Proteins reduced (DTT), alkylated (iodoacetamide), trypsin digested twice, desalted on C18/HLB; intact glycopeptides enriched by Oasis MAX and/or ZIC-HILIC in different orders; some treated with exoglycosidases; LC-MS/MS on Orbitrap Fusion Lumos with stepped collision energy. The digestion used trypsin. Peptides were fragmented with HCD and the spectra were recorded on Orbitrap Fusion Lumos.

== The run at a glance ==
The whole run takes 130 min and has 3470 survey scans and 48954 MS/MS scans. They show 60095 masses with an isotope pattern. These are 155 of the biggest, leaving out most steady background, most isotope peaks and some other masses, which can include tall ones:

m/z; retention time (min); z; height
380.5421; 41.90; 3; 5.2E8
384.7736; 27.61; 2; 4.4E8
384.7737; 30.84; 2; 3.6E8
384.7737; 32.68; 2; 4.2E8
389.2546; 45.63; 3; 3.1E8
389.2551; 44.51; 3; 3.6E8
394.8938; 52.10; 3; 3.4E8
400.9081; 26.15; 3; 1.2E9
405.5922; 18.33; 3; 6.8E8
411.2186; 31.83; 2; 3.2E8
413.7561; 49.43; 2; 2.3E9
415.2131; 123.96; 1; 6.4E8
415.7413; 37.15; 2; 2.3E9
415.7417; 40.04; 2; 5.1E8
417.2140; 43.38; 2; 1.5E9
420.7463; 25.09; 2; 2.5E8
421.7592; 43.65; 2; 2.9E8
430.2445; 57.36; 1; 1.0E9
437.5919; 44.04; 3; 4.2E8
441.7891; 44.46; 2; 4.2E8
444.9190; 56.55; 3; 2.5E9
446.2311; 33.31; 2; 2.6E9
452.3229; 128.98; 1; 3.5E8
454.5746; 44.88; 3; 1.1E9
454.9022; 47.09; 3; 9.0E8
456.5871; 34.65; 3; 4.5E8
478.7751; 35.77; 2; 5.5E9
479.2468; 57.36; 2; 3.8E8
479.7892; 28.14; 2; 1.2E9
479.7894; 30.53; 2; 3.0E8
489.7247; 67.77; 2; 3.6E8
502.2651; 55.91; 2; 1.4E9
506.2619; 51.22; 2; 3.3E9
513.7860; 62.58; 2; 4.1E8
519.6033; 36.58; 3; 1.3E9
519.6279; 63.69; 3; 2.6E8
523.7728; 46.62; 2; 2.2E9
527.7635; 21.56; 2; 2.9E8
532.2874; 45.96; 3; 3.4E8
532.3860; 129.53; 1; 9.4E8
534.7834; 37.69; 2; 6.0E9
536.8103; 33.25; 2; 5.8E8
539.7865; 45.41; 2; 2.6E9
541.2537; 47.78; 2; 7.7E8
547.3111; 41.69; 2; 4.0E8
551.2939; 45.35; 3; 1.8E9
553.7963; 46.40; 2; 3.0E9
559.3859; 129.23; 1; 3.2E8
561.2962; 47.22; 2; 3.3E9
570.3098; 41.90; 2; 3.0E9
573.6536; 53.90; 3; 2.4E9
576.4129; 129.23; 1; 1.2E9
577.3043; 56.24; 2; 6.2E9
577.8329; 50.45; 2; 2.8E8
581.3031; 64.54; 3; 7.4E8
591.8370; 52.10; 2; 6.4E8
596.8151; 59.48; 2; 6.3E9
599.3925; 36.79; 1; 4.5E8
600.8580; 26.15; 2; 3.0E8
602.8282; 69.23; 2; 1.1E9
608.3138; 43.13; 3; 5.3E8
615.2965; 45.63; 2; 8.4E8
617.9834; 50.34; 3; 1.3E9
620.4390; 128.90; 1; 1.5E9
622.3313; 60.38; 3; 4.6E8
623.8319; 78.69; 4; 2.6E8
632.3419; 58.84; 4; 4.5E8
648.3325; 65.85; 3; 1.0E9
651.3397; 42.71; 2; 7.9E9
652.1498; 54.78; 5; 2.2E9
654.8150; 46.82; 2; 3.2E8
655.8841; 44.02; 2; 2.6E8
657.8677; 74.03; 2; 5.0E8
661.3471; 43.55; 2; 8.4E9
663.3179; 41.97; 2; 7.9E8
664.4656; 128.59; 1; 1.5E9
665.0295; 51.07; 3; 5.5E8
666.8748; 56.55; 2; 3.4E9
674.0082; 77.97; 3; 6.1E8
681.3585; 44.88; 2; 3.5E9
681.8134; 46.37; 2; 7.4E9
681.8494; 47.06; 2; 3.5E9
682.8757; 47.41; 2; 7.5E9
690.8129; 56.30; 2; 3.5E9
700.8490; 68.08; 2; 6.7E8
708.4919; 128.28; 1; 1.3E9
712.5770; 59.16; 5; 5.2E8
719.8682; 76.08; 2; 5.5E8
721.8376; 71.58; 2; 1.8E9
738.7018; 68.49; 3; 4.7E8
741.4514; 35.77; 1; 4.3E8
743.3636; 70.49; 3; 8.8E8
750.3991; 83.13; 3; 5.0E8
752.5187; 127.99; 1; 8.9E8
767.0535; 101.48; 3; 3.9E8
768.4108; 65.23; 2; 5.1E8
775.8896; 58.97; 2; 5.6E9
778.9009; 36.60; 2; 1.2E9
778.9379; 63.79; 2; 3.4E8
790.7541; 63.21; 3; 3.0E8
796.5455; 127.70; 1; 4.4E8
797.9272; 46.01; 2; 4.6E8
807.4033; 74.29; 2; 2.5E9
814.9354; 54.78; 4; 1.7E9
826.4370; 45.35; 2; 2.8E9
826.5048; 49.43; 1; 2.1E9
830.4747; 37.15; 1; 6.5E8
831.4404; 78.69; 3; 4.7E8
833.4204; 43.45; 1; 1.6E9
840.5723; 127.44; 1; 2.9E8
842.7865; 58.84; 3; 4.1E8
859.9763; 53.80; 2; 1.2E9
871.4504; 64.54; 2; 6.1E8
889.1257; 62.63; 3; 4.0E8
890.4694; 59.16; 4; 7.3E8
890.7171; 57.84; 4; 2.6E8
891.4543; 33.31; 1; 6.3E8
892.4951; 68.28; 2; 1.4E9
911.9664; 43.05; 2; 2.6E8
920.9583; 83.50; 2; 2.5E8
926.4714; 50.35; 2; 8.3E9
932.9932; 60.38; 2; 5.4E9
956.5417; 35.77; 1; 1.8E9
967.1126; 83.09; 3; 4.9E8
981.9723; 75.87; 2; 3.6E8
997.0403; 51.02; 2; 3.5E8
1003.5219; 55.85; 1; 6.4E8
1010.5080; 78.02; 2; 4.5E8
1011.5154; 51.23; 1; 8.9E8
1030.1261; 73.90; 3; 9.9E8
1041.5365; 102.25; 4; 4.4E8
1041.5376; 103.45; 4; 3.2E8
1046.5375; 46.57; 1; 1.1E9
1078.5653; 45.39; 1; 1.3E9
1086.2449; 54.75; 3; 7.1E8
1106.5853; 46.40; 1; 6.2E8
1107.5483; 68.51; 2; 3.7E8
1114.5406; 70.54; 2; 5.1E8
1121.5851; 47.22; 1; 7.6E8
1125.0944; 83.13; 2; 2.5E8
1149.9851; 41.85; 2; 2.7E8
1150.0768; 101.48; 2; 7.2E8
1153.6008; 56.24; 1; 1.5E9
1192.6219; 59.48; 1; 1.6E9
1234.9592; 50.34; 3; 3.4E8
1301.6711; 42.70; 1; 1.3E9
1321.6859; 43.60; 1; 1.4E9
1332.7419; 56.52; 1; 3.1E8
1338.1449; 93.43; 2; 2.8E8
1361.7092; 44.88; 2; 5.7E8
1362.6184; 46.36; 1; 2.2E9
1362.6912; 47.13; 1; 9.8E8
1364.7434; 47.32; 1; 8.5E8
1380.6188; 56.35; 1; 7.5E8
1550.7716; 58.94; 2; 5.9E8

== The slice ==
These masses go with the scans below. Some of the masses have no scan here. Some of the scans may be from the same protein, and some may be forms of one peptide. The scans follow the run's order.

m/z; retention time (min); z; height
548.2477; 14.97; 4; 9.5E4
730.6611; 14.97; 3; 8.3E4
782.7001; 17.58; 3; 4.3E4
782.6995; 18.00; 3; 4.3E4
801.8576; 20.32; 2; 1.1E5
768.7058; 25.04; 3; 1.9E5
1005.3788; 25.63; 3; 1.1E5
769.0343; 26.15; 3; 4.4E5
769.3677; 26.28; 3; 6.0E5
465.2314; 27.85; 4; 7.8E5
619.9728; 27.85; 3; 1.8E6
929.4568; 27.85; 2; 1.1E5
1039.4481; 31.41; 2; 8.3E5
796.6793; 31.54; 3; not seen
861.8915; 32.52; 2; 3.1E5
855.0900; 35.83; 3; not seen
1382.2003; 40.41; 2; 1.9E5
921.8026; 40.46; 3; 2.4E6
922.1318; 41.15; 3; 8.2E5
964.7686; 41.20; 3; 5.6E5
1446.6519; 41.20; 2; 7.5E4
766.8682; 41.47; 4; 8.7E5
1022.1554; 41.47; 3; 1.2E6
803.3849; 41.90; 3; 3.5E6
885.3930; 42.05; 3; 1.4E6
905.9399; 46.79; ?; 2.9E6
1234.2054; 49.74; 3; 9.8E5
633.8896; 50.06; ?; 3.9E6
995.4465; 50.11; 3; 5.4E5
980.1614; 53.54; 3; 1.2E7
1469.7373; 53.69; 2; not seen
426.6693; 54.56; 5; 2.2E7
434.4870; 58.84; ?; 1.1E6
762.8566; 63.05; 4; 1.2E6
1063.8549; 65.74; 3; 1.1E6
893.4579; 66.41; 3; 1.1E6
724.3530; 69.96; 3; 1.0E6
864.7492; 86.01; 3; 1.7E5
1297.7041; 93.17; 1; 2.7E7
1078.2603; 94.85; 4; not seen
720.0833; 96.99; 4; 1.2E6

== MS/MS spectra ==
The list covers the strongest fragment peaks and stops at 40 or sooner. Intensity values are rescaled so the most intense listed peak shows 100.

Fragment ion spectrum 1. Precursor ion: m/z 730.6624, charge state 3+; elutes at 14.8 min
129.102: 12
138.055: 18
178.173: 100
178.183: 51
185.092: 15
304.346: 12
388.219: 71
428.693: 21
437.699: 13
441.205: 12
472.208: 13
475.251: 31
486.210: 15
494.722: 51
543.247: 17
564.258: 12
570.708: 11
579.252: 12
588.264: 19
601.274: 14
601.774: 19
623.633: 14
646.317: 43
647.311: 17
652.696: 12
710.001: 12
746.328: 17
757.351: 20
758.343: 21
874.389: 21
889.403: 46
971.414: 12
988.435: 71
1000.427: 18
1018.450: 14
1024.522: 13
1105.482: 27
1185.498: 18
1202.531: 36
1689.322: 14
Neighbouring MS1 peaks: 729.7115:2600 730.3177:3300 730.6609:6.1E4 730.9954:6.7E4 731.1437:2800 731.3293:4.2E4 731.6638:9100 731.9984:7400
Peak identities:
- y4, 388.219
- y5, 475.251
- y7, 646.317
- y9, 889.403
- y10, 1018.450
- y11, 1105.482
- y12, 1202.531
- y12++, 601.774
- b6, 588.264
- b8, 746.328
- b9, 874.389
- b9++, 437.699
- b10, 988.435
- b10++, 494.722
- b11++, 543.247
- y1-H2O, 129.102
- y8-NH3, 757.351
- y10-H2O, 1000.427
- y12-NH3, 1185.498
- b9-H2O++, 428.693
- b10-NH3, 971.414
- b10-NH3++, 486.210
- internal PS, 185.092
Peptide candidates: {"GGQAHHGTQNPSQ(deam)DQGNSPSGK": "85%"}

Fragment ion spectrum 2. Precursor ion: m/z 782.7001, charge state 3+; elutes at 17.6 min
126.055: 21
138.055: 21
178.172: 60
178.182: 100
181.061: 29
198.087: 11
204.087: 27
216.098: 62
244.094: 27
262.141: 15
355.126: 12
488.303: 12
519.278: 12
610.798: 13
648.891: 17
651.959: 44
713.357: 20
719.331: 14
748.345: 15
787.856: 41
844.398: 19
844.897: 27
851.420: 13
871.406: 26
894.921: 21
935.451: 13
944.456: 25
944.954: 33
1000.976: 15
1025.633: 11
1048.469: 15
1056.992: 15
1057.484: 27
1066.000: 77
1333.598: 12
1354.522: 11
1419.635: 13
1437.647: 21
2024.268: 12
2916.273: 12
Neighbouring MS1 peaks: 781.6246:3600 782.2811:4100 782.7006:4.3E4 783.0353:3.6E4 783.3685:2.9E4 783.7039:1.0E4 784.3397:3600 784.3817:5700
Peak identities:
- y2, 262.141
- y4, 519.278
- y6, 713.357
- y12, 1437.647
- y12++, 719.331
- y13++, 787.856
- y14++, 844.398
- y15++, 894.921
- y16++, 944.456
- y18++, 1066.000
- b2, 216.098
- y11-NH3, 1333.598
- y12-H2O, 1419.635
- y16-H2O++, 935.451
- y18-H2O++, 1056.992
- y18-NH3++, 1057.484
- b2-H2O, 198.087
- internal QN(deam), 244.094
- y14++ iso1, 844.897
- y16++ iso1, 944.954
Peptide candidates: {"SQN(deam)QVTIHSQDQEHGHKEN(deam)K": "55%", "SQNQ(deam)VTIHSQDQEHGHKEN(deam)K": "30%"}
The doubt is over which residue is modified.

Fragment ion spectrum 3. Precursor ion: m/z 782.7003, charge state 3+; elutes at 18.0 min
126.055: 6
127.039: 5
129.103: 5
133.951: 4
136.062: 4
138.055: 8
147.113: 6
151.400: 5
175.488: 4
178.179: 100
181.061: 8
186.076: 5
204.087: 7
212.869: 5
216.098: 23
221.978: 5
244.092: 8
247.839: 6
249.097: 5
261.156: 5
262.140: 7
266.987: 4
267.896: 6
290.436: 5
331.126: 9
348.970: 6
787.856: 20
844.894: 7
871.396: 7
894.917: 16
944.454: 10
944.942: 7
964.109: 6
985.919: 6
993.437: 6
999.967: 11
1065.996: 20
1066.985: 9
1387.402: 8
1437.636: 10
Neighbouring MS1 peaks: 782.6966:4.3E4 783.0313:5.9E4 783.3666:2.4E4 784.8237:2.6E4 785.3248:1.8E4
Peak identities:
- y1, 147.113
- y2, 262.140
- y12, 1437.636
- y13++, 787.856
- y15++, 894.917
- y16++, 944.454
- y18++, 1065.996
- b2, 216.098
- b3, 331.126
- y1-H2O, 129.103
- y17-NH3++, 999.967
Peptide candidates: {"SQN(deam)QVTIHSQDQEHGHKEN(deam)K": "45%", "SQN(deam)QVTIHSQ(deam)DQEHGHKENK": "25%", "SQN(deam)QVTIHSQDQ(deam)EHGHKENK": "20%"}
The doubt is over which residue is modified.

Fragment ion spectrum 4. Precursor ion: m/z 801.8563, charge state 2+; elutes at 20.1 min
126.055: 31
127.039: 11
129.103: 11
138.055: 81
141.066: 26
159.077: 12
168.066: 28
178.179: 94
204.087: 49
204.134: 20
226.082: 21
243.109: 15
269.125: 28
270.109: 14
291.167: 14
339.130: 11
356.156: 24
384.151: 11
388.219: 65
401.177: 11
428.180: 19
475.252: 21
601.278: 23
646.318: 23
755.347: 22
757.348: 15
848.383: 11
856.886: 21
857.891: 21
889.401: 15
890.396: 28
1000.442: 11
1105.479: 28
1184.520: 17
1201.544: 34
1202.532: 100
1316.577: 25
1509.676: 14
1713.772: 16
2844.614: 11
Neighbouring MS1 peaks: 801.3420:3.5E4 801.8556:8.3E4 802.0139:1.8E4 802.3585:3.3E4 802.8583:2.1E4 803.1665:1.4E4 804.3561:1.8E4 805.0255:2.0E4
Relative to scan 1, the neutral mass is about 587.27 Da lighter. Recurring here: scan 1's y4, y5, y7, y9, y11 and y12. Shifted by that mass: that scan's b10 to 401.177 (b4 here).
Peak identities:
- y2, 204.134
- y3, 291.167
- y4, 388.219
- y5, 475.252
- y7, 646.318
- y9, 889.401
- y11, 1105.479
- y12, 1202.532
- y13, 1316.577
- b2, 159.077
- b4, 401.177
- y1-H2O, 129.103
- y8-NH3, 757.348
- y10-H2O, 1000.442
- y12-H2O, 1184.520
- b2-H2O, 141.066
- b3-H2O, 269.125
- b3-NH3, 270.109
- b4-NH3, 384.151
- internal QN, 243.109
- internal GNSP, 356.156
- internal NPSQ(deam), 428.180
Peptide candidates: {"GTQNPSQ(deam)DQGNSPSGK": "85%", "GTQNPSQDQ(deam)GNSPSGK": "10%"}
The doubt is over which residue is modified.

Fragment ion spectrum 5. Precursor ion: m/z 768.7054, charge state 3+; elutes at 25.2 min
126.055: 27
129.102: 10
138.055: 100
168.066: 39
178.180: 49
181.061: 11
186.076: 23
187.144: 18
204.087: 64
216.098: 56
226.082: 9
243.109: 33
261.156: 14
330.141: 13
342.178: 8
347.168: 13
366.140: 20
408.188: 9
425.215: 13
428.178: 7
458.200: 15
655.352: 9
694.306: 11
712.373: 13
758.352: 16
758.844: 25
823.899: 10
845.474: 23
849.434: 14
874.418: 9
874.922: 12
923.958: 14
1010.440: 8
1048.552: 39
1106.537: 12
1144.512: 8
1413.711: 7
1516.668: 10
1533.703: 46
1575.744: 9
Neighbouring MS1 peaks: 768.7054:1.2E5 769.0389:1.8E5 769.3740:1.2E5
Peak identities:
- y2, 261.156
- y5, 655.352
- y6, 712.373
- y7, 849.434
- y7++, 425.215
- y9, 1106.537
- y13, 1533.703
- y14++, 823.899
- y15++, 874.418
- y16++, 923.958
- b2, 216.098
- b3, 330.141
- b4, 458.200
- y1-H2O, 129.102
- y13-NH3, 1516.668
- y13-H2O++, 758.352
- y13-NH3++, 758.844
- internal NQV, 342.178
- internal PSQD, 428.178
- y15++ iso1, 874.922
Peptide candidates: {"SQNQVTIPSQDQEHGHKENK": "99%"}

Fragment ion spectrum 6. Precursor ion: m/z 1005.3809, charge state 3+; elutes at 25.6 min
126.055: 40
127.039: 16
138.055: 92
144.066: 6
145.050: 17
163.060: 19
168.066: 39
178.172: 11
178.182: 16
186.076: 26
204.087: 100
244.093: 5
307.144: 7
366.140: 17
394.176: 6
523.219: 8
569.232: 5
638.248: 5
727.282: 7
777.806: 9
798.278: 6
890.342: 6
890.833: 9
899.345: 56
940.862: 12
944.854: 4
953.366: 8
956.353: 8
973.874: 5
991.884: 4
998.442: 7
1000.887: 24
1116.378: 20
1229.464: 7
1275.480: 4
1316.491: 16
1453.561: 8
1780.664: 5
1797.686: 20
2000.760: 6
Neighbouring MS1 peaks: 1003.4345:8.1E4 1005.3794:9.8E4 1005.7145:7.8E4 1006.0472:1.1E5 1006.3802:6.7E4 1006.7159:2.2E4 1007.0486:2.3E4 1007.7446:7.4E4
Peak identities:
- y2, 307.144
- y3, 394.176
- y4, 523.219
- y5, 638.248
- y6, 798.278
- y8, 956.353
- y9, 1116.378
- y10, 1229.464
- y11, 1316.491
- y12, 1453.561
- y12++, 727.282
- y13++, 777.806
- b2, 244.093
- b5, 569.232
- b11, 1275.480
- oxonium HexNAc fragment, 138.055
- oxonium HexNAc fragment, 144.066
- oxonium HexNAc-2H2O, 168.066
- oxonium HexNAc-H2O, 186.076
- oxonium HexNAc, 204.087
- oxonium HexHexNAc, 366.140
- Y0++, 899.345
- Y1++, 1000.887
- Y0, 1797.686
- Y1, 2000.760
Peptide candidates: {"NETHSIC(cam)SAC(cam)DESC(cam)K with an N-glycan of about 1216 Da, composition not settled": "90%"}

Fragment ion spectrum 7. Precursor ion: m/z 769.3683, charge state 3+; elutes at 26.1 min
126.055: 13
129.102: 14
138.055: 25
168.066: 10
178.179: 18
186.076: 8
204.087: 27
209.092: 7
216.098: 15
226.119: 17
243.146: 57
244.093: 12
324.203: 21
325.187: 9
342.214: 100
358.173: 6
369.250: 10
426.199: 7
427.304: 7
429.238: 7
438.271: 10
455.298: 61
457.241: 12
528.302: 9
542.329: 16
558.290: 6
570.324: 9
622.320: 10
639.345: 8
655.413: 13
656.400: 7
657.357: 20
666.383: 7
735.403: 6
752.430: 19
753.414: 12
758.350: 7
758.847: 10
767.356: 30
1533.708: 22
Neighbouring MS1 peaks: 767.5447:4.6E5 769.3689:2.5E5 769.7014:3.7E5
Peak identities:
- y13, 1533.708
- y13++, 767.356
- b2, 216.098
- y1-H2O, 129.102
- y2-H2O, 243.146
- y13-H2O++, 758.350
- y13-NH3++, 758.847
Peptide candidates: {"SQNQ(deam)VTIPSQDQEHGHKENK isolated at M+1": "35%"}

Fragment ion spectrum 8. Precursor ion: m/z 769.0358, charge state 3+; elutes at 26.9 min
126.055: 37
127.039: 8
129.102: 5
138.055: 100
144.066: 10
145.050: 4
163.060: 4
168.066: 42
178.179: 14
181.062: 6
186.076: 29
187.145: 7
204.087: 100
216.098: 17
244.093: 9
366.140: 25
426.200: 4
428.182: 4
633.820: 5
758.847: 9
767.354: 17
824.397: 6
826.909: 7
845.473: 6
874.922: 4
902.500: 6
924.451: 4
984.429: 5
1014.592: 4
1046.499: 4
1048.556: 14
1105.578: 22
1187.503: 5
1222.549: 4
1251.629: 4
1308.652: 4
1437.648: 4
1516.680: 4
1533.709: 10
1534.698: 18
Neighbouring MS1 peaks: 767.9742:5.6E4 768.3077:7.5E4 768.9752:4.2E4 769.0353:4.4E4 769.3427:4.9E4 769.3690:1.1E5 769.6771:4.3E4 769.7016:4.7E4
Compared with scan 5, the neutral mass is about 0.99 Da heavier. Recurring here: scan 5's b2. Moved by the same mass, divided by the ion's charge: that scan's y13 to 1534.698, y14++ to 824.397, y15++ to 874.922, y16++ to 924.451.
Peak identities:
- y10, 1222.549
- y12, 1437.648
- y13, 1534.698
- y14++, 824.397
- y15++, 874.922
- y16++, 924.451
- b2, 216.098
- y1-H2O, 129.102
- y13-H2O, 1516.680
- y13-H2O++, 758.847
Peptide candidates: {"SQNQVTIPSQDQEHGHKEN(deam)K": "55%", "SQNQVTIPSQDQ(deam)EHGHKENK": "30%"}
The doubt is over which residue is modified.

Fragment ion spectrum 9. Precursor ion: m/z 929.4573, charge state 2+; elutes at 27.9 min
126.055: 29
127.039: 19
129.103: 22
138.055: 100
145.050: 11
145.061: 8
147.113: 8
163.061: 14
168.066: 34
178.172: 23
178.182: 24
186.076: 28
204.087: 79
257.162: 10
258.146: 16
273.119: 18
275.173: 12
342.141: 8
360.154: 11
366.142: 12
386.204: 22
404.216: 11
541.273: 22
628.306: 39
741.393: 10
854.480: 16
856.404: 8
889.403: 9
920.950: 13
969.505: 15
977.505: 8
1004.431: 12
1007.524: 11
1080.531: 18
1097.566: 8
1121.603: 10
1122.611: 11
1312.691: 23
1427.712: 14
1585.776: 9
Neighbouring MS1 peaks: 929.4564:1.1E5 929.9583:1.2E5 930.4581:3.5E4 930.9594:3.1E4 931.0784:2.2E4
Peak identities:
- y1, 147.113
- y2, 275.173
- y3, 404.216
- y4, 541.273
- y5, 628.306
- y6, 741.393
- y7, 854.480
- y8, 969.505
- y9, 1097.566
- y11, 1312.691
- y12, 1427.712
- y14, 1585.776
- b2, 145.061
- b3, 273.119
- b4, 360.154
- b9, 889.403
- b10, 1004.431
- b16++, 856.404
- y1-H2O, 129.103
- y2-H2O, 257.162
- y2-NH3, 258.146
- y3-H2O, 386.204
- y9-NH3, 1080.531
- b4-H2O, 342.141
- p-NH3++, 920.950
Peptide candidates: {"SGQSADSKQDLLSHEQK": "99%"}

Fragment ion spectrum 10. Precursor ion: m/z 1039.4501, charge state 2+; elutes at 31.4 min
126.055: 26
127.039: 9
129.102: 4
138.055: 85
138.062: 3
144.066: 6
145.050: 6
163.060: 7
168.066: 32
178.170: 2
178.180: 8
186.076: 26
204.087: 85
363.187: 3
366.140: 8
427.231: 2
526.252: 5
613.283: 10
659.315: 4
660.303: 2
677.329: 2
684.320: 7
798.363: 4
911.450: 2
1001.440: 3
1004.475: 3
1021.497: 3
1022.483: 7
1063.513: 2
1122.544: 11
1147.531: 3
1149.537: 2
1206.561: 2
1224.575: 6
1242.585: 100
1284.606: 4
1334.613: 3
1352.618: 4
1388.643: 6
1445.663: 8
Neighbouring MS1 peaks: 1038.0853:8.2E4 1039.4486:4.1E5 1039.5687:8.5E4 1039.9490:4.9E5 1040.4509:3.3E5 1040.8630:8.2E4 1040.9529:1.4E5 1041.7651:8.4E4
Peak identities:
- y3, 363.187
- y4, 526.252
- y5, 613.283
- y6, 684.320
- y7, 798.363
- y8, 911.450
- b5, 427.231
- b7, 677.329
- y1-H2O, 129.102
- b7-H2O, 659.315
- b7-NH3, 660.303
- oxonium HexNAc fragment, 138.055
- oxonium HexNAc fragment, 144.066
- oxonium HexNAc-2H2O, 168.066
- oxonium HexNAc-H2O, 186.076
- oxonium HexNAc, 204.087
- oxonium HexHexNAc, 366.140
- Y1, 1242.585
- Y1+Fuc, 1388.643
- Y2, 1445.663
Peptide candidates: {"AGIN(HexNAc2Hex3Fuc1)ASYSEK": "90%"}

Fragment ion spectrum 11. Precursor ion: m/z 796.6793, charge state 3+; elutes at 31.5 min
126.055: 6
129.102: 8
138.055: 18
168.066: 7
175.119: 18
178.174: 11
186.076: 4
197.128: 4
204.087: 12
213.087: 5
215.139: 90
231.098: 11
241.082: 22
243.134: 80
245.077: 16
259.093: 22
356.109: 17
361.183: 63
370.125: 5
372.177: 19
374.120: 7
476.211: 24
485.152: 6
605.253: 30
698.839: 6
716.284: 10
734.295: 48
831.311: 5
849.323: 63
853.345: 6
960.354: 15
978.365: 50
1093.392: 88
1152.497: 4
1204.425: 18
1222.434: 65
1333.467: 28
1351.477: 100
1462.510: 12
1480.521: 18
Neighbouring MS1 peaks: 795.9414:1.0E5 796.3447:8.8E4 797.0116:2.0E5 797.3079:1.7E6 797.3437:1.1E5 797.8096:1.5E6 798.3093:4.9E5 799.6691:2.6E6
Peak identities:
- y1, 175.119
- y7, 853.345
- y10, 1152.497
Peptide candidates: {"HDSSLHTDQQSGELC(cam)SESSQR": "60%"}
Probable second peptide in the scan: LEEEDEDEEDGER (2+), giving b2 243.134, y3 361.183, b3 372.177, y4 476.211, y5 605.253, y6 734.295, y7 849.323, y8 978.365, y9 1093.392, y10 1222.434, y11 1351.477, y12 1480.521

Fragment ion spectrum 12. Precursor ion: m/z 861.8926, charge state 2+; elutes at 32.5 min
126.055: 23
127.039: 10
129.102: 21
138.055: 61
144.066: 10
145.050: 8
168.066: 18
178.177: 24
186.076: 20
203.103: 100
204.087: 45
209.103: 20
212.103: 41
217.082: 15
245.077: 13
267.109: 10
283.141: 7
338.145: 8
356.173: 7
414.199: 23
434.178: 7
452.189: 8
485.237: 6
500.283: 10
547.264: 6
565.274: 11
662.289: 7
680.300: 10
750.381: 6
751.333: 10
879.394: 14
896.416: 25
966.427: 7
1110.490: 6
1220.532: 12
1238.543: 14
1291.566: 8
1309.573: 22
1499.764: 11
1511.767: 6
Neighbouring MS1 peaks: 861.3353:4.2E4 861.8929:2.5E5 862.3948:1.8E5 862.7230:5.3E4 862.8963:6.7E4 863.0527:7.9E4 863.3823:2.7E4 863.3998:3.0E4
Peak identities:
- y2, 203.103
- y4, 414.199
- y5, 485.237
- b2, 267.109
- b3, 338.145
- b4, 452.189
- b5, 565.274
- b6, 680.300
- b7, 751.333
- b8, 879.394
- b9, 966.427
- b11, 1110.490
- b12, 1238.543
- b13, 1309.573
- b4-H2O, 434.178
- b5-H2O, 547.264
- b6-H2O, 662.289
- b12-H2O, 1220.532
- b13-H2O, 1291.566
- internal HA, 209.103
- internal PN, 212.103
- internal APN, 283.141
Peptide candidates: {"EHANIDAQSGSQAPNPS": "99%"}

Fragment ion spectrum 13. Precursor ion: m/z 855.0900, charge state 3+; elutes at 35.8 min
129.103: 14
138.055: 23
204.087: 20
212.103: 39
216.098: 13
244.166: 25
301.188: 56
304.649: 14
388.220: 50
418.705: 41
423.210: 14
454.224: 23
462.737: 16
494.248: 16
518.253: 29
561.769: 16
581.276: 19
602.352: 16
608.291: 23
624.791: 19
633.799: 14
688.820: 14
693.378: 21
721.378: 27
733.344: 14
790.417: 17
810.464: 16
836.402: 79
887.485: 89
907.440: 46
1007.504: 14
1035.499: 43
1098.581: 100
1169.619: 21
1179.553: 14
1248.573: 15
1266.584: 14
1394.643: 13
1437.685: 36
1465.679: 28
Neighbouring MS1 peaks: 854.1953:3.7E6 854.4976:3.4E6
Peak identities:
- y3, 301.188
- y4, 388.220
- y6, 602.352
- y9, 887.485
- y11, 1098.581
- y12, 1169.619
- b3, 423.210
- b4, 494.248
- b5, 608.291
- b5++, 304.649
- b6, 721.378
- b7, 836.402
- b7++, 418.705
- b8, 907.440
- b8++, 454.224
- b9, 1035.499
- b9++, 518.253
- b10++, 561.769
- b11, 1179.553
- b12, 1266.584
- b12++, 633.799
- b13, 1394.643
- b14, 1465.679
- b14++, 733.344
- y1-H2O, 129.103
- b11-H2O++, 581.276
- b12-H2O, 1248.573
- b12-H2O++, 624.791
- b13-H2O++, 688.820
- a6, 693.378
- a9, 1007.504
- a14, 1437.685
- internal PN, 212.103
- internal QS, 216.098
Peptide candidates: {"REHANIDAQSGSQAPNPSTTISPGK": "99%"}

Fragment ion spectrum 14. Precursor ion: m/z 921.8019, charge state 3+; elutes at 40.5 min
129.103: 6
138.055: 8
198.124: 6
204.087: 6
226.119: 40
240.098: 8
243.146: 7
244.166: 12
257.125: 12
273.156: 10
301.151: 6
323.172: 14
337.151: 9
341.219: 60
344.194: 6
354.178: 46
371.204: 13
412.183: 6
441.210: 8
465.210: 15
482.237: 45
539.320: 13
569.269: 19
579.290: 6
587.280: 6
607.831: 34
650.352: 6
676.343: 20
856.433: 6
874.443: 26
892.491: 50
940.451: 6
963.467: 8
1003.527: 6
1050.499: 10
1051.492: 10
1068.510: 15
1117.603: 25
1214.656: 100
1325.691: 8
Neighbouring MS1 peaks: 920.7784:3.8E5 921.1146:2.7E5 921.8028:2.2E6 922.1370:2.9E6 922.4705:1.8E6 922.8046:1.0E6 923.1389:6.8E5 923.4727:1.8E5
Peak identities:
- y2, 244.166
- y3, 341.219
- y5, 539.320
- y8, 892.491
- y10, 1117.603
- y11, 1214.656
- y11++, 607.831
- b4, 301.151
- b7, 587.280
- b10, 940.451
- b11, 1068.510
- y1-H2O, 129.103
- y6-NH3, 650.352
- y9-NH3, 1003.527
- y12-NH3, 1325.691
- b5-H2O, 354.178
- b6-H2O, 482.237
- b7-H2O, 569.269
- b11-H2O, 1050.499
- b11-NH3, 1051.492
- a4, 273.156
- internal PQ-CO, 198.124
- internal PQ, 226.119
- internal QQ, 257.125
- internal QPP, 323.172
- internal QSPQ, 441.210
- internal PQQQP, 579.290
- internal PQQQPP, 676.343
Peptide candidates: {"GSGVAQSPQQQPQQQPPQPQQPTPPK": "90%"}

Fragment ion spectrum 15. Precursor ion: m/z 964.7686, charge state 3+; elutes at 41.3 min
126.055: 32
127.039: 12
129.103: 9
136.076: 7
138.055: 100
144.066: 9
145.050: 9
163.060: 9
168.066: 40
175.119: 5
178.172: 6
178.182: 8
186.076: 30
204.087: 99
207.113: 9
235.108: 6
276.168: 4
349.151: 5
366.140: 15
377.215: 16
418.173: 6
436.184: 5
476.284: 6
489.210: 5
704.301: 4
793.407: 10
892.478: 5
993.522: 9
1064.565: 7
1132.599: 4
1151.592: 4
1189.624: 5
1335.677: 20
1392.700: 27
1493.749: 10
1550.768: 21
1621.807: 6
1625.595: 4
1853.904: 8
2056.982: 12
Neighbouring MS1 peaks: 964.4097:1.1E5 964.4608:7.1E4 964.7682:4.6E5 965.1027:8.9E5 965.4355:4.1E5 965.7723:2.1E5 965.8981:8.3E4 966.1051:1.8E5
Peak identities:
- y1, 175.119
- y2, 276.168
- y3, 377.215
- y4, 476.284
- y11, 1132.599
- y12, 1189.624
- b2, 235.108
- b3, 349.151
- b4, 436.184
- b4-H2O, 418.173
- b5-H2O, 489.210
- b8-H2O, 704.301
- a2, 207.113
- oxonium HexNAc fragment, 138.055
- oxonium HexNAc fragment, 144.066
- oxonium HexNAc-2H2O, 168.066
- oxonium HexNAc-H2O, 186.076
- oxonium HexNAc, 204.087
- oxonium HexHexNAc, 366.140
- Y0, 1853.904
- Y1, 2056.982
- Y immonium, 136.076
Peptide candidates: {"AYNSAGTGPSSATVNVTTR, glycosylated (about 1038 Da of glycan, composition uncertain)": "90%"}

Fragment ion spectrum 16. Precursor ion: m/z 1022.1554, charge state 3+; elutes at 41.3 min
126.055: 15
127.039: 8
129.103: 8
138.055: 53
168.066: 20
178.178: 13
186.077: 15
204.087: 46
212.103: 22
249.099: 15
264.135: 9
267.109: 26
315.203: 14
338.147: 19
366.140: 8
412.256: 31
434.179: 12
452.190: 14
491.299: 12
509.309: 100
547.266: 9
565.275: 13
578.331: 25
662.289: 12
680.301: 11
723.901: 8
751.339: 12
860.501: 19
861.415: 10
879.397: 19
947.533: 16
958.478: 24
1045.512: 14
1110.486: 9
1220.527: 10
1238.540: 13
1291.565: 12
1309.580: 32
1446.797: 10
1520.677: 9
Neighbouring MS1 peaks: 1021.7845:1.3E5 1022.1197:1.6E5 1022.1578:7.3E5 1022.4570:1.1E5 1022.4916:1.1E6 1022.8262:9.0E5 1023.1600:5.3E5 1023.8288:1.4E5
Against scan 12, the neutral mass is about 1341.67 Da heavier. Shared peaks include scan 12's b4, b5, b6, b7, b8, b11, b12 and b13.
Peak identities:
- y3, 315.203
- y4, 412.256
- y5, 509.309
- y9, 958.478
- y10, 1045.512
- b2, 267.109
- b3, 338.147
- b4, 452.190
- b5, 565.275
- b6, 680.301
- b7, 751.339
- b8, 879.397
- b11, 1110.486
- b12, 1238.540
- b13, 1309.580
- b15, 1520.677
- y1-H2O, 129.103
- y6-H3PO4, 578.331
- y9-H3PO4, 860.501
- y10-H3PO4, 947.533
- y15-H3PO4, 1446.797
- y15-H3PO4++, 723.901
- b2-H2O, 249.099
- b4-H2O, 434.179
- b5-H2O, 547.266
- b6-H2O, 662.289
- b12-H2O, 1220.527
- b13-H2O, 1291.565
- internal PN, 212.103
Peptide candidates: {"EHANIDAQSGSQAPNPSTTISPGKS(ph)PPPAK": "95%"}

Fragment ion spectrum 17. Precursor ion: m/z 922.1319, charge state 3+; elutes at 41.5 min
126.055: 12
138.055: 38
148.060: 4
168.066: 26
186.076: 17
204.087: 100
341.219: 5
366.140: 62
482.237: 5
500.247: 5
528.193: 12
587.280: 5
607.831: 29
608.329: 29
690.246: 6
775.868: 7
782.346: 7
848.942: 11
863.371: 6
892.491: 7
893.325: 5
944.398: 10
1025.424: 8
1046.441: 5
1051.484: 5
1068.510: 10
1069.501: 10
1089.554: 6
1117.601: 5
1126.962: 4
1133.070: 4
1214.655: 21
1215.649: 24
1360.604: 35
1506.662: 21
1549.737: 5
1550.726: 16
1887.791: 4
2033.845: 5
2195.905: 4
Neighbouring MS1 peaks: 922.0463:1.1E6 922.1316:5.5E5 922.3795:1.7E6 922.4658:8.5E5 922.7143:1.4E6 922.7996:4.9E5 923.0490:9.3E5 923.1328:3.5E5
Peak identities:
- y3, 341.219
- y8, 892.491
- y10, 1117.601
- y11, 1214.655
- y11++, 607.831
- y15++, 848.942
- y19++, 1089.554
- y20++, 1133.070
- b6, 500.247
- b7, 587.280
- b11, 1068.510
- b15, 1550.726
- b6-H2O, 482.237
- b11-NH3, 1051.484
- y11++ iso1, 608.329
- y11 iso1, 1215.649
Peptide candidates: {"GSGVAQSPQQQPQQQ(deam)PPQPQQPTPPK": "35%", "GSGVAQSPQQQPQ(deam)QQPPQPQQPTPPK": "25%", "GSGVAQSPQQQPQQ(deam)QPPQPQQPTPPK": "25%"}
The doubt is over which residue is modified.

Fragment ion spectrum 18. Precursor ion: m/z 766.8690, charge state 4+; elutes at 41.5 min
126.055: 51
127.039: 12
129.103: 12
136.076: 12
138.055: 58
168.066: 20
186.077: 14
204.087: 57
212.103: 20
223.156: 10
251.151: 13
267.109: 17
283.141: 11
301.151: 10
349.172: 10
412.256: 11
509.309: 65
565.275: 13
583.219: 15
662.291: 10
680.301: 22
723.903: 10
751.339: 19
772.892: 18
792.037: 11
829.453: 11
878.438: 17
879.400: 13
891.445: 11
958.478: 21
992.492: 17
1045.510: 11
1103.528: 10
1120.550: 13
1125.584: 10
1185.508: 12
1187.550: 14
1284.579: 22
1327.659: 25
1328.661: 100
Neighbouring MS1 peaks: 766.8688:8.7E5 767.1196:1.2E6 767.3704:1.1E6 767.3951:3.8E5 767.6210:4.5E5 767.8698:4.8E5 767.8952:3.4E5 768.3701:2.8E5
Same neutral mass as scan 16, at another charge and at about the same time. The peaks in common include that scan's b5, b6, b7, b8, y4, y5, y9 and y10.
Peak identities:
- y4, 412.256
- y5, 509.309
- y9, 958.478
- y10, 1045.510
- y10+++, 349.172
- y15++, 772.892
- y17++, 878.438
- b2, 267.109
- b5, 565.275
- b5++, 283.141
- b6, 680.301
- b7, 751.339
- b8, 879.400
- y1-H2O, 129.103
- y15-H3PO4++, 723.903
- y17-H3PO4++, 829.453
- b6-H2O, 662.291
Peptide candidates: {"EHANIDAQSGSQAPNPSTTISPGKS(ph)PPPAK": "75%", "EHANIDAQSGSQAPNPSTTIS(ph)PGKSPPPAK": "5%"}
The doubt is over which residue is modified.

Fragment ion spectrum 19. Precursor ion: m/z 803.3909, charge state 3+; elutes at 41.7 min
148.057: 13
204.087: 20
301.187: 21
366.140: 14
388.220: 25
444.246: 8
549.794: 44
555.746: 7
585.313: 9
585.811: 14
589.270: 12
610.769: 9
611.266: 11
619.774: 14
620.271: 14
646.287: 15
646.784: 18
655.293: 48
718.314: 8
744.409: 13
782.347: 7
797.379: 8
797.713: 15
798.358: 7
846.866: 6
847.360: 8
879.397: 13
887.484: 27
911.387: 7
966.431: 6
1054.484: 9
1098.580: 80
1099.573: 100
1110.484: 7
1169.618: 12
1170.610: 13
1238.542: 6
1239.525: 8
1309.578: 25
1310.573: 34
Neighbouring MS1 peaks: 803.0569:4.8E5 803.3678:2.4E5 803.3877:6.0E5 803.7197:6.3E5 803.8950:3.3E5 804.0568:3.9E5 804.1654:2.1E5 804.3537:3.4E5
Peak identities:
- y3, 301.187
- y4, 388.220
- y9, 887.484
- y9++, 444.246
- y11, 1098.580
- y11++, 549.794
- y12, 1169.618
- y12++, 585.313
- b8, 879.397
- b9, 966.431
- b11, 1110.484
- b11++, 555.746
- b12, 1238.542
- b12++, 619.774
- b13, 1309.578
- b13++, 655.293
- b12-H2O++, 610.769
- b12-NH3++, 611.266
- b13-H2O++, 646.287
- b13-NH3++, 646.784
- p-NH3+++, 797.379
- y12++ iso1, 585.811
- b12++ iso1, 620.271
- p-NH3+++ iso1, 797.713
- b13 iso1, 1310.573
Peptide candidates: {"EHANIDAQSGSQAPNPSTTISPGK isolated at M+1": "90%"}

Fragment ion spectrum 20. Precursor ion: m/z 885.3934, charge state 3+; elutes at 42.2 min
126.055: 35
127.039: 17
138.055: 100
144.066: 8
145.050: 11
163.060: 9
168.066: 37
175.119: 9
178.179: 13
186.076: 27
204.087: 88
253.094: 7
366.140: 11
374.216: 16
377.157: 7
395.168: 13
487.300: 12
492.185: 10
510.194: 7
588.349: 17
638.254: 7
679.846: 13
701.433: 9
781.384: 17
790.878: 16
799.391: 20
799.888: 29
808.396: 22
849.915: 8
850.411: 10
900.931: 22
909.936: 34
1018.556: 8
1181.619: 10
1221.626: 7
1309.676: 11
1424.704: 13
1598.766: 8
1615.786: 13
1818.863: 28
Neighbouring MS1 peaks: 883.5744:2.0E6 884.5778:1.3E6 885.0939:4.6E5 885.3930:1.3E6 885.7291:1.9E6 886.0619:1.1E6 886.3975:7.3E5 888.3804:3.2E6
Peak identities:
- y1, 175.119
- y3, 374.216
- y4, 487.300
- y5, 588.349
- y6, 701.433
- y10, 1221.626
- y11++, 679.846
- b3, 395.168
- b4, 510.194
- b5, 638.254
- b3-H2O, 377.157
- b4-H2O, 492.185
- oxonium HexNAc fragment, 138.055
- oxonium HexNAc fragment, 144.066
- oxonium HexNAc-2H2O, 168.066
- oxonium HexNAc-H2O, 186.076
- oxonium HexNAc, 204.087
- oxonium HexHexNAc, 366.140
- Y0++, 808.396
- Y1++, 909.936
- Y0, 1615.786
- Y1, 1818.863
- internal HD, 253.094
Peptide candidates: {"EQHDQYN(HexNAc2Hex3Fuc1)LTIQAR": "90%"}

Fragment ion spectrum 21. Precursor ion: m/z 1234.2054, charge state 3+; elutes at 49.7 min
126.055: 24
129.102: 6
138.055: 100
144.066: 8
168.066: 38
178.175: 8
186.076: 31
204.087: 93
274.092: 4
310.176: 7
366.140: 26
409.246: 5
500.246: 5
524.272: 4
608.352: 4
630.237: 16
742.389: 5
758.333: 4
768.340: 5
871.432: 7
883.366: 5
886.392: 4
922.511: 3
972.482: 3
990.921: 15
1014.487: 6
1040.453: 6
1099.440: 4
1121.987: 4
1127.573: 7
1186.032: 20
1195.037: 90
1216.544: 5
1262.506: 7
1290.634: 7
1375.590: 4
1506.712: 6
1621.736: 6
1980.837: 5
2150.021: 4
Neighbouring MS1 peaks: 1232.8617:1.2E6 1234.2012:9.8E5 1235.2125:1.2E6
Peak identities: none made
Peptide candidates: not identified

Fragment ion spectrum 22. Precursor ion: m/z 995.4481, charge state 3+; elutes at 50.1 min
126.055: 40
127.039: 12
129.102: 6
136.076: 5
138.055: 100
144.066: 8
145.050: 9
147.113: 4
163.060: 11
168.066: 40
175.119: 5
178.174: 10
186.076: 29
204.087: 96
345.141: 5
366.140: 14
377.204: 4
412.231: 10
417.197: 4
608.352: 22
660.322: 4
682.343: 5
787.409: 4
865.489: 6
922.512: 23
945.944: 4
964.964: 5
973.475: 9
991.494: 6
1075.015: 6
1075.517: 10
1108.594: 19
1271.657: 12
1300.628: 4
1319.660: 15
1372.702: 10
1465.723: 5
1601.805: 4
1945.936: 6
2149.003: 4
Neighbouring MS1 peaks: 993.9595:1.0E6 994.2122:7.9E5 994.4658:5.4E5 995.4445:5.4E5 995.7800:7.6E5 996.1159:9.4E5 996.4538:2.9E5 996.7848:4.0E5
Peak identities:
- y1, 147.113
- y3, 412.231
- y5, 608.352
- y8, 865.489
- y9, 922.512
- y10, 1108.594
- y11, 1271.657
- y12, 1372.702
- y14, 1601.805
- b3, 345.141
- y1-H2O, 129.102
- oxonium HexNAc fragment, 138.055
- oxonium HexNAc fragment, 144.066
- oxonium HexNAc-2H2O, 168.066
- oxonium HexNAc-H2O, 186.076
- oxonium HexNAc, 204.087
- oxonium HexHexNAc, 366.140
- Y0++, 973.475
- Y1++, 1075.015
- Y0, 1945.936
- Y immonium, 136.076
- Y1++ iso1, 1075.517
Peptide candidates: {"TNETQTYWGGSLPVHQK plus an N-glycan near 1038 Da; its composition is open": "90%"}

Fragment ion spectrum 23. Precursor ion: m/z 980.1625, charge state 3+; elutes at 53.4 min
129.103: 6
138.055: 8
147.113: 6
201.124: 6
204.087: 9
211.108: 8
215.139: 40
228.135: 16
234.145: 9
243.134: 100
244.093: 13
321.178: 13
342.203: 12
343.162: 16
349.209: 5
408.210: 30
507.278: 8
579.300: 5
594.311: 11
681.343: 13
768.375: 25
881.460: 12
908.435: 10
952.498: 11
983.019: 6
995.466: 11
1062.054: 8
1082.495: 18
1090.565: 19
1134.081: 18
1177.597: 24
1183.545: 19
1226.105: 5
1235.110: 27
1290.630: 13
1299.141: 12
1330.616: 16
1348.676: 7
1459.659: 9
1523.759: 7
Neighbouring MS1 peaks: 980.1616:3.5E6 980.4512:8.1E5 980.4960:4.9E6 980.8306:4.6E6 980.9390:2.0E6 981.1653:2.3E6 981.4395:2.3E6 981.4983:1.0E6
Peak identities:
- y1, 147.113
- y2, 234.145
- y3, 321.178
- y4, 408.210
- y5, 507.278
- y6, 594.311
- y7, 681.343
- y8, 768.375
- y9, 881.460
- y10, 952.498
- y16, 1523.759
- y20++, 983.019
- y22++, 1062.054
- y23++, 1090.565
- y24++, 1134.081
- y25++, 1177.597
- y26++, 1235.110
- y27++, 1299.141
- y28++, 1348.676
- b2, 243.134
- b3, 342.203
- y1-H2O, 129.103
- y26-H2O++, 1226.105
- y27-NH3++, 1290.630
- a2, 215.139
- internal LS, 201.124
- internal VQ, 228.135
- internal QD, 244.093
- internal VQD, 343.162
Peptide candidates: {"IEVQDSSGGTTALRPSASTQALSSSVSSSK": "99%"}

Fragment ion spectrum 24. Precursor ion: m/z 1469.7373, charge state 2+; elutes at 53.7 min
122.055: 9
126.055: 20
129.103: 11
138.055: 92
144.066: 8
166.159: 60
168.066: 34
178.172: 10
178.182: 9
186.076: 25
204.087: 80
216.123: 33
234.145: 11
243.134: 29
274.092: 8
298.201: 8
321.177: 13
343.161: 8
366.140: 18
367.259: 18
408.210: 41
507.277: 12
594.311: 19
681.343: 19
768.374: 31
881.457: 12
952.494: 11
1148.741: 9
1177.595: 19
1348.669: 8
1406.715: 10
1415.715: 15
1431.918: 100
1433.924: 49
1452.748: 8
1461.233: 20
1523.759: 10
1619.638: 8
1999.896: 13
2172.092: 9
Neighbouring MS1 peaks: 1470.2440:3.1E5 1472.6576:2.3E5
Same neutral mass as scan 23, at another charge and at about the same time. The peaks in common include scan 23's y6, y7, y8, y9, y10, y16, y25++ and y28++.
Peak identities:
- y2, 234.145
- y3, 321.177
- y4, 408.210
- y5, 507.277
- y6, 594.311
- y7, 681.343
- y8, 768.374
- y9, 881.457
- y10, 952.494
- y16, 1523.759
- y25++, 1177.595
- y28++, 1348.669
- b2, 243.134
- b14, 1415.715
- y1-H2O, 129.103
- p-NH3++, 1461.233
- internal VQD, 343.161
Peptide candidates: {"IEVQDSSGGTTALRPSASTQALSSSVSSSK": "90%"}

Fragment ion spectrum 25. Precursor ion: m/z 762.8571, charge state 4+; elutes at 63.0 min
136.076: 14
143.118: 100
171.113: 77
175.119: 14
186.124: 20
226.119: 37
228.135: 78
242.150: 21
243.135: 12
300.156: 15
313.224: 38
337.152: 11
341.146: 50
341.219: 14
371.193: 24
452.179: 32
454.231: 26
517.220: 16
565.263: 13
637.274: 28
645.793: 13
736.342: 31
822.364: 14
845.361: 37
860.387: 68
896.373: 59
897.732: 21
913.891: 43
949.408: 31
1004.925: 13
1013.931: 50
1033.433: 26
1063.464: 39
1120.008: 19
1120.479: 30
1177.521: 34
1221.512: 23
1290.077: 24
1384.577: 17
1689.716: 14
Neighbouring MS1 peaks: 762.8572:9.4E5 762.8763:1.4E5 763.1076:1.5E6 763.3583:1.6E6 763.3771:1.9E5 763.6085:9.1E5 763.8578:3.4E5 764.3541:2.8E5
Peak identities:
- y1, 175.119
- y5, 637.274
- y6, 736.342
- y7, 896.373
- y8, 1033.433
- y8++, 517.220
- y10, 1221.512
- y11, 1384.577
- y14, 1689.716
- y14++, 845.361
- y15++, 913.891
- y16++, 949.408
- y17++, 1013.931
- y18++, 1063.464
- y19++, 1120.008
- y20++, 1177.521
- y22++, 1290.077
- y22+++, 860.387
- b2, 171.113
- b3, 228.135
- b4, 341.219
- y17-H2O++, 1004.925
- a2, 143.118
- a4, 313.224
- internal PQ, 226.119
- internal AGL, 242.150
- internal LE, 243.135
- internal GLE, 300.156
- internal PQD, 341.146
- internal AGLE, 371.193
- internal PQDL, 454.231
- Y immonium, 136.076
Peptide candidates: {"VAGLEPQDLVEAHGTFYTSHC(cam)VNTSC(cam)R": "99%"}

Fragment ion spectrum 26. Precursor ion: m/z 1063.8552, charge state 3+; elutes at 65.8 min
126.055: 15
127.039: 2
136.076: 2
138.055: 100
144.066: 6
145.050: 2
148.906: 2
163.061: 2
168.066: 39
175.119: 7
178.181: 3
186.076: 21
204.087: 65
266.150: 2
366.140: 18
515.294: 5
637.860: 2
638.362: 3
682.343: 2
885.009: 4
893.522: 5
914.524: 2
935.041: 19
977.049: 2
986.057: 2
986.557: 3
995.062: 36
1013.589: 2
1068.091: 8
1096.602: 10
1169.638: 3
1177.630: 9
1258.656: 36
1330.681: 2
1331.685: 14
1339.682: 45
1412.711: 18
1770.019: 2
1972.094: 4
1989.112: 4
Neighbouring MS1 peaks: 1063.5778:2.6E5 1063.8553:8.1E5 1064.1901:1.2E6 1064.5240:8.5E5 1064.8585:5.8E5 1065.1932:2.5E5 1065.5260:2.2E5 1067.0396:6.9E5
Peak identities: none made
Peptide candidates: unknown

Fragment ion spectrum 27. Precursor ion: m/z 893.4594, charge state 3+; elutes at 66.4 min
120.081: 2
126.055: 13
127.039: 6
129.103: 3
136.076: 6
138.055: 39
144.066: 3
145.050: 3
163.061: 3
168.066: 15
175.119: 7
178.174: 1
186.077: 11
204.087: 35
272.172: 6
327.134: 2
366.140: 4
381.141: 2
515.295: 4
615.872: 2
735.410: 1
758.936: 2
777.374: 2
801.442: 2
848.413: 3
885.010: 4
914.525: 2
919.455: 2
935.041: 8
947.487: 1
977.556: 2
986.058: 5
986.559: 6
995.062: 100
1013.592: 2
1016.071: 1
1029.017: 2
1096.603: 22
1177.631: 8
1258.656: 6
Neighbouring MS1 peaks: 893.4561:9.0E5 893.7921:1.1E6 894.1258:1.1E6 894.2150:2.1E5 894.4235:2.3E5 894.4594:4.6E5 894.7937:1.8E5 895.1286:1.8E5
Peak identities:
- y1, 175.119
- y5, 515.295
- y11++, 615.872
- y14++, 758.936
- y7-NH3, 801.442
- y8-NH3, 914.525
- y9-NH3, 1013.592
- oxonium HexNAc fragment, 138.055
- oxonium HexNAc fragment, 144.066
- oxonium HexNAc-2H2O, 168.066
- oxonium HexNAc-H2O, 186.077
- oxonium HexNAc, 204.087
- oxonium HexHexNAc, 366.140
- Y1++, 995.062
- Y2++, 1096.603
- Y3++, 1177.631
- Y4++, 1258.656
- F immonium, 120.081
Peptide candidates: {"LGVTN(HexNAc2Hex3)ASLVLFRPGSVR": "90%"}

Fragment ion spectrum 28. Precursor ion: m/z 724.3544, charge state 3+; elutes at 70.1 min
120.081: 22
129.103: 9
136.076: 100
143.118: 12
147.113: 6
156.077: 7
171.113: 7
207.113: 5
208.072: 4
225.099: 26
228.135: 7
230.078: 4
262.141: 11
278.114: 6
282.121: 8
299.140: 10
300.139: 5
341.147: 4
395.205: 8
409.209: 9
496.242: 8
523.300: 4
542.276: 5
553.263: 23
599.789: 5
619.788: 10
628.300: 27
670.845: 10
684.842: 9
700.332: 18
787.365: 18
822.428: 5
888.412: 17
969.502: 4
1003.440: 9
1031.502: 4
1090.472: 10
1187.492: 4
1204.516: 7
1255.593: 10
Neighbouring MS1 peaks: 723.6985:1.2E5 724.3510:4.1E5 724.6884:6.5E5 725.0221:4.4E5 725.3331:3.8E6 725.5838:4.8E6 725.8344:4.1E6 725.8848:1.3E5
Peak identities: none made
Peptide candidates: unassigned

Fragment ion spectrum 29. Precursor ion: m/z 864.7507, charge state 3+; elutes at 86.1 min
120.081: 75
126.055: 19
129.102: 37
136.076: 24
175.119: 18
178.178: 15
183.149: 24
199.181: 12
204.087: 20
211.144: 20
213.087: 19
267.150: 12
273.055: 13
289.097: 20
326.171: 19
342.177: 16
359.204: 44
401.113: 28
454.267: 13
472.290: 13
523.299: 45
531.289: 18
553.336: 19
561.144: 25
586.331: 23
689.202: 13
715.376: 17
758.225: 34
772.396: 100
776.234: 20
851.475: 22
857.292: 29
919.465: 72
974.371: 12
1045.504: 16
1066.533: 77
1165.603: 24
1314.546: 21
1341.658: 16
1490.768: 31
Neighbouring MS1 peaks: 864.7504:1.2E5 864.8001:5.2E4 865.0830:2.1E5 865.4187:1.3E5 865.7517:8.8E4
Peak identities:
- y1, 175.119
- y3, 359.204
- y4, 472.290
- y5, 586.331
- y6, 715.376
- y7, 772.396
- y8, 919.465
- y9, 1066.533
- y10, 1165.603
- y13, 1490.768
- b2, 273.055
- b3, 401.113
- b4, 561.144
- b5, 689.202
- b6, 776.234
- b8, 974.371
- b11, 1314.546
- y3-NH3, 342.177
- b6-H2O, 758.225
- b7-H2O, 857.292
- internal LP-CO, 183.149
- internal LP, 211.144
- internal PD, 213.087
- internal QC(cam), 289.097
- internal PDI, 326.171
- internal KPDI, 454.267
- F immonium, 120.081
Peptide candidates: {"C(pyrocam)EQC(cam)QSVVKPDIVFFGENLPSR": "75%"}

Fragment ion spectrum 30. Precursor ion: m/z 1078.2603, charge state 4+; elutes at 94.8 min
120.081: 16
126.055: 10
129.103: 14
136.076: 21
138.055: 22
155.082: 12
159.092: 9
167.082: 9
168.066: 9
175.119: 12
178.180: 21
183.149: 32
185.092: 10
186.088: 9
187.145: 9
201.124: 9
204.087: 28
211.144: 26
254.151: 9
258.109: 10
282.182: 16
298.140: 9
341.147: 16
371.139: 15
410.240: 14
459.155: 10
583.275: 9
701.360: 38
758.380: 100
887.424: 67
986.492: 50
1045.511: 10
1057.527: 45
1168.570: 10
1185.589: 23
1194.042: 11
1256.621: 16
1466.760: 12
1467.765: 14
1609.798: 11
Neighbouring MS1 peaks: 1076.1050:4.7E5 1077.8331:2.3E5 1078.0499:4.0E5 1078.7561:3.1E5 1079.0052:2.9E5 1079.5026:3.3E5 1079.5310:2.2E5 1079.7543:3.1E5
Peak identities:
- y1, 175.119
- y6, 701.360
- y7, 758.380
- y8, 887.424
- y9, 986.492
- y10, 1057.527
- y11, 1185.589
- y12, 1256.621
- y14, 1466.760
- y11-NH3, 1168.570
- b3-H2O, 371.139
- internal GP, 155.082
- internal PS-H2O, 167.082
- internal PL-CO, 183.149
- internal PS, 185.092
- internal QG, 186.088
- internal PL, 211.144
- internal QE, 258.109
- internal PLA, 282.182
- internal PLAQ, 410.240
- F immonium, 120.081
- Y immonium, 136.076
- y14 iso1, 1467.765
Peptide candidates: {"EMQENDASM(ox)QNVVFDYLHATAFQGTPLAQAVEGPSENVR": "55%"}

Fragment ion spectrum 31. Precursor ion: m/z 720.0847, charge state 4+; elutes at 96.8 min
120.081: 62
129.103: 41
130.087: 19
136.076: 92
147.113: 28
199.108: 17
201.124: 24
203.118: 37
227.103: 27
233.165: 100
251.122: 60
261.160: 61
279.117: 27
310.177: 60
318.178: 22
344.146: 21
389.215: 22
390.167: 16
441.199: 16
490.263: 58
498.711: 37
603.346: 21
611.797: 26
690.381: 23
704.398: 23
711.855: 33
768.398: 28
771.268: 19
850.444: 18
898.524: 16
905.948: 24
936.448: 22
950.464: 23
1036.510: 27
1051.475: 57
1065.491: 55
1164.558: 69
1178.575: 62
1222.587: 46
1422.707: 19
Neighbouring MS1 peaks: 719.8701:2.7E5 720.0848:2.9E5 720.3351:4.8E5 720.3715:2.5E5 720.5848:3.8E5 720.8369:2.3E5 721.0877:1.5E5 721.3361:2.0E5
Peak identities: none made
Peptide candidates: unknown
Several fragments fit a peptide of similar m/z: FLLDDMTITANGK (2+), giving y1 147.113, b2 261.160, y3 318.178, y4 389.215, y5 490.263, y6 603.346, y7 704.398, y9 950.464, y10 1065.491, y11 1178.575

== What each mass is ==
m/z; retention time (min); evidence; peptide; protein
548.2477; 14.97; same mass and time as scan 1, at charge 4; GGQAHHGTQNPSQ(deam)DQGNSPSGK; SEMG2
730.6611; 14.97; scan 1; GGQAHHGTQNPSQ(deam)DQGNSPSGK; SEMG2
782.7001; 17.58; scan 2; SQN(deam)QVTIHSQDQEHGHKEN(deam)K (site uncertain); SEMG2
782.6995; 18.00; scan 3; SQN(deam)QVTIHSQDQEHGHKEN(deam)K (site uncertain); SEMG2
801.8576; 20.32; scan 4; GTQNPSQ(deam)DQGNSPSGK (site uncertain); SEMG2 (or a close relative)
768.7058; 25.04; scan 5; SQNQVTIPSQDQEHGHKENK; SEMG2
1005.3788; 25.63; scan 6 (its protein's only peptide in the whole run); NETHSIC(cam)SAC(cam)DESC(cam)K plus an N-glycan near 1216 Da; its composition is open; Creld2 (rests on one peptide)
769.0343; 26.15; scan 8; SQNQVTIPSQDQEHGHKEN(deam)K (site uncertain); SEMG2
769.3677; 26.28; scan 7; SQNQ(deam)VTIPSQDQEHGHKENK isolated at M+1 (only a guess); SEMG2, if the peptide is right
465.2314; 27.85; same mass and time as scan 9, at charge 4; SGQSADSKQDLLSHEQK; SEMG2
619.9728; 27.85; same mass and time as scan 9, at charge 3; SGQSADSKQDLLSHEQK; SEMG2
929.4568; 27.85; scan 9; SGQSADSKQDLLSHEQK; SEMG2
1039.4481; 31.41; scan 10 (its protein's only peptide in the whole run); AGIN(HexNAc2Hex3Fuc1)ASYSEK; Igf2r (rests on one peptide)
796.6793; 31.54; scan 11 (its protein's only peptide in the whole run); HDSSLHTDQQSGELC(cam)SESSQR (uncertain); Akap9, if the peptide is right (rests on one peptide)
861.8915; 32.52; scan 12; EHANIDAQSGSQAPNPS; Sirt2
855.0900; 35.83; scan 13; REHANIDAQSGSQAPNPSTTISPGK; Sirt2
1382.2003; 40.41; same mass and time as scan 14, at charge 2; GSGVAQSPQQQPQQQPPQPQQPTPPK; Pacs1
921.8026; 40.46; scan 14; GSGVAQSPQQQPQQQPPQPQQPTPPK; Pacs1
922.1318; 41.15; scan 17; GSGVAQSPQQQPQQQ(deam)PPQPQQPTPPK (site uncertain); Pacs1
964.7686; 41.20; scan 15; AYNSAGTGPSSATVNVTTR with an N-glycan of about 1038 Da, composition not settled; Cntn4
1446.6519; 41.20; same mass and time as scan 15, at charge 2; AYNSAGTGPSSATVNVTTR carrying about 1038 Da of N-glycan of unsettled composition; Cntn4
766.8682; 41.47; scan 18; EHANIDAQSGSQAPNPSTTISPGKS(ph)PPPAK (site uncertain); Sirt2
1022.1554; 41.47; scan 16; EHANIDAQSGSQAPNPSTTISPGKS(ph)PPPAK; Sirt2
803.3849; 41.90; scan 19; EHANIDAQSGSQAPNPSTTISPGK isolated at M+1; Sirt2
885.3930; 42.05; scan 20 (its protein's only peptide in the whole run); EQHDQYN(HexNAc2Hex3Fuc1)LTIQAR; Pcdh19 (rests on one peptide)
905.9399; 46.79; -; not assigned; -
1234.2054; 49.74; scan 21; not assigned; -
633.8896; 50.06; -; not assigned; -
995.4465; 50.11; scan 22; TNETQTYWGGSLPVHQK plus an N-glycan near 1038 Da; its composition is open; Cntnap4
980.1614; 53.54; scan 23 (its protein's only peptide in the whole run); IEVQDSSGGTTALRPSASTQALSSSVSSSK; Ddb1 (rests on one peptide)
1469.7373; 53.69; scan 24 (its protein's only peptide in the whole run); IEVQDSSGGTTALRPSASTQALSSSVSSSK; Ddb1 (rests on one peptide)
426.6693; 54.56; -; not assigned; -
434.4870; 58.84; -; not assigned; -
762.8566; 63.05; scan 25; VAGLEPQDLVEAHGTFYTSHC(cam)VNTSC(cam)R; Sirt2
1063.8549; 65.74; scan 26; not assigned; -
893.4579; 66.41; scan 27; LGVTN(HexNAc2Hex3)ASLVLFRPGSVR; LSAMP
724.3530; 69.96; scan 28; not assigned; -
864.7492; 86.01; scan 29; C(pyrocam)EQC(cam)QSVVKPDIVFFGENLPSR (uncertain); Sirt2, if the peptide is right
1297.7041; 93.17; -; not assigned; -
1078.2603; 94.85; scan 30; EMQENDASM(ox)QNVVFDYLHATAFQGTPLAQAVEGPSENVR (uncertain); Uqcrc1, if the peptide is right
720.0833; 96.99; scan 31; not assigned; -

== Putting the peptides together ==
- Scans 1, 2, 3, 4, 5, 8 and 9: 5 peptides of Semenogelin-2 (SEMG2, Q02383, Homo sapiens). These scans cover residues 132-153, 326-345, 446-465 and 527-543 of its 582 residues. 1 of the peptides could also come from a close relative. Scan 7 may belong here too.
- Scans 12, 13, 16, 18, 19 and 25: 5 peptides of NAD-dependent protein deacetylase sirtuin-2 (Sirt2, Q8VDQ8). These scans cover residues 175-201 and 347-377 of its 389 residues. Scan 29 may belong here too.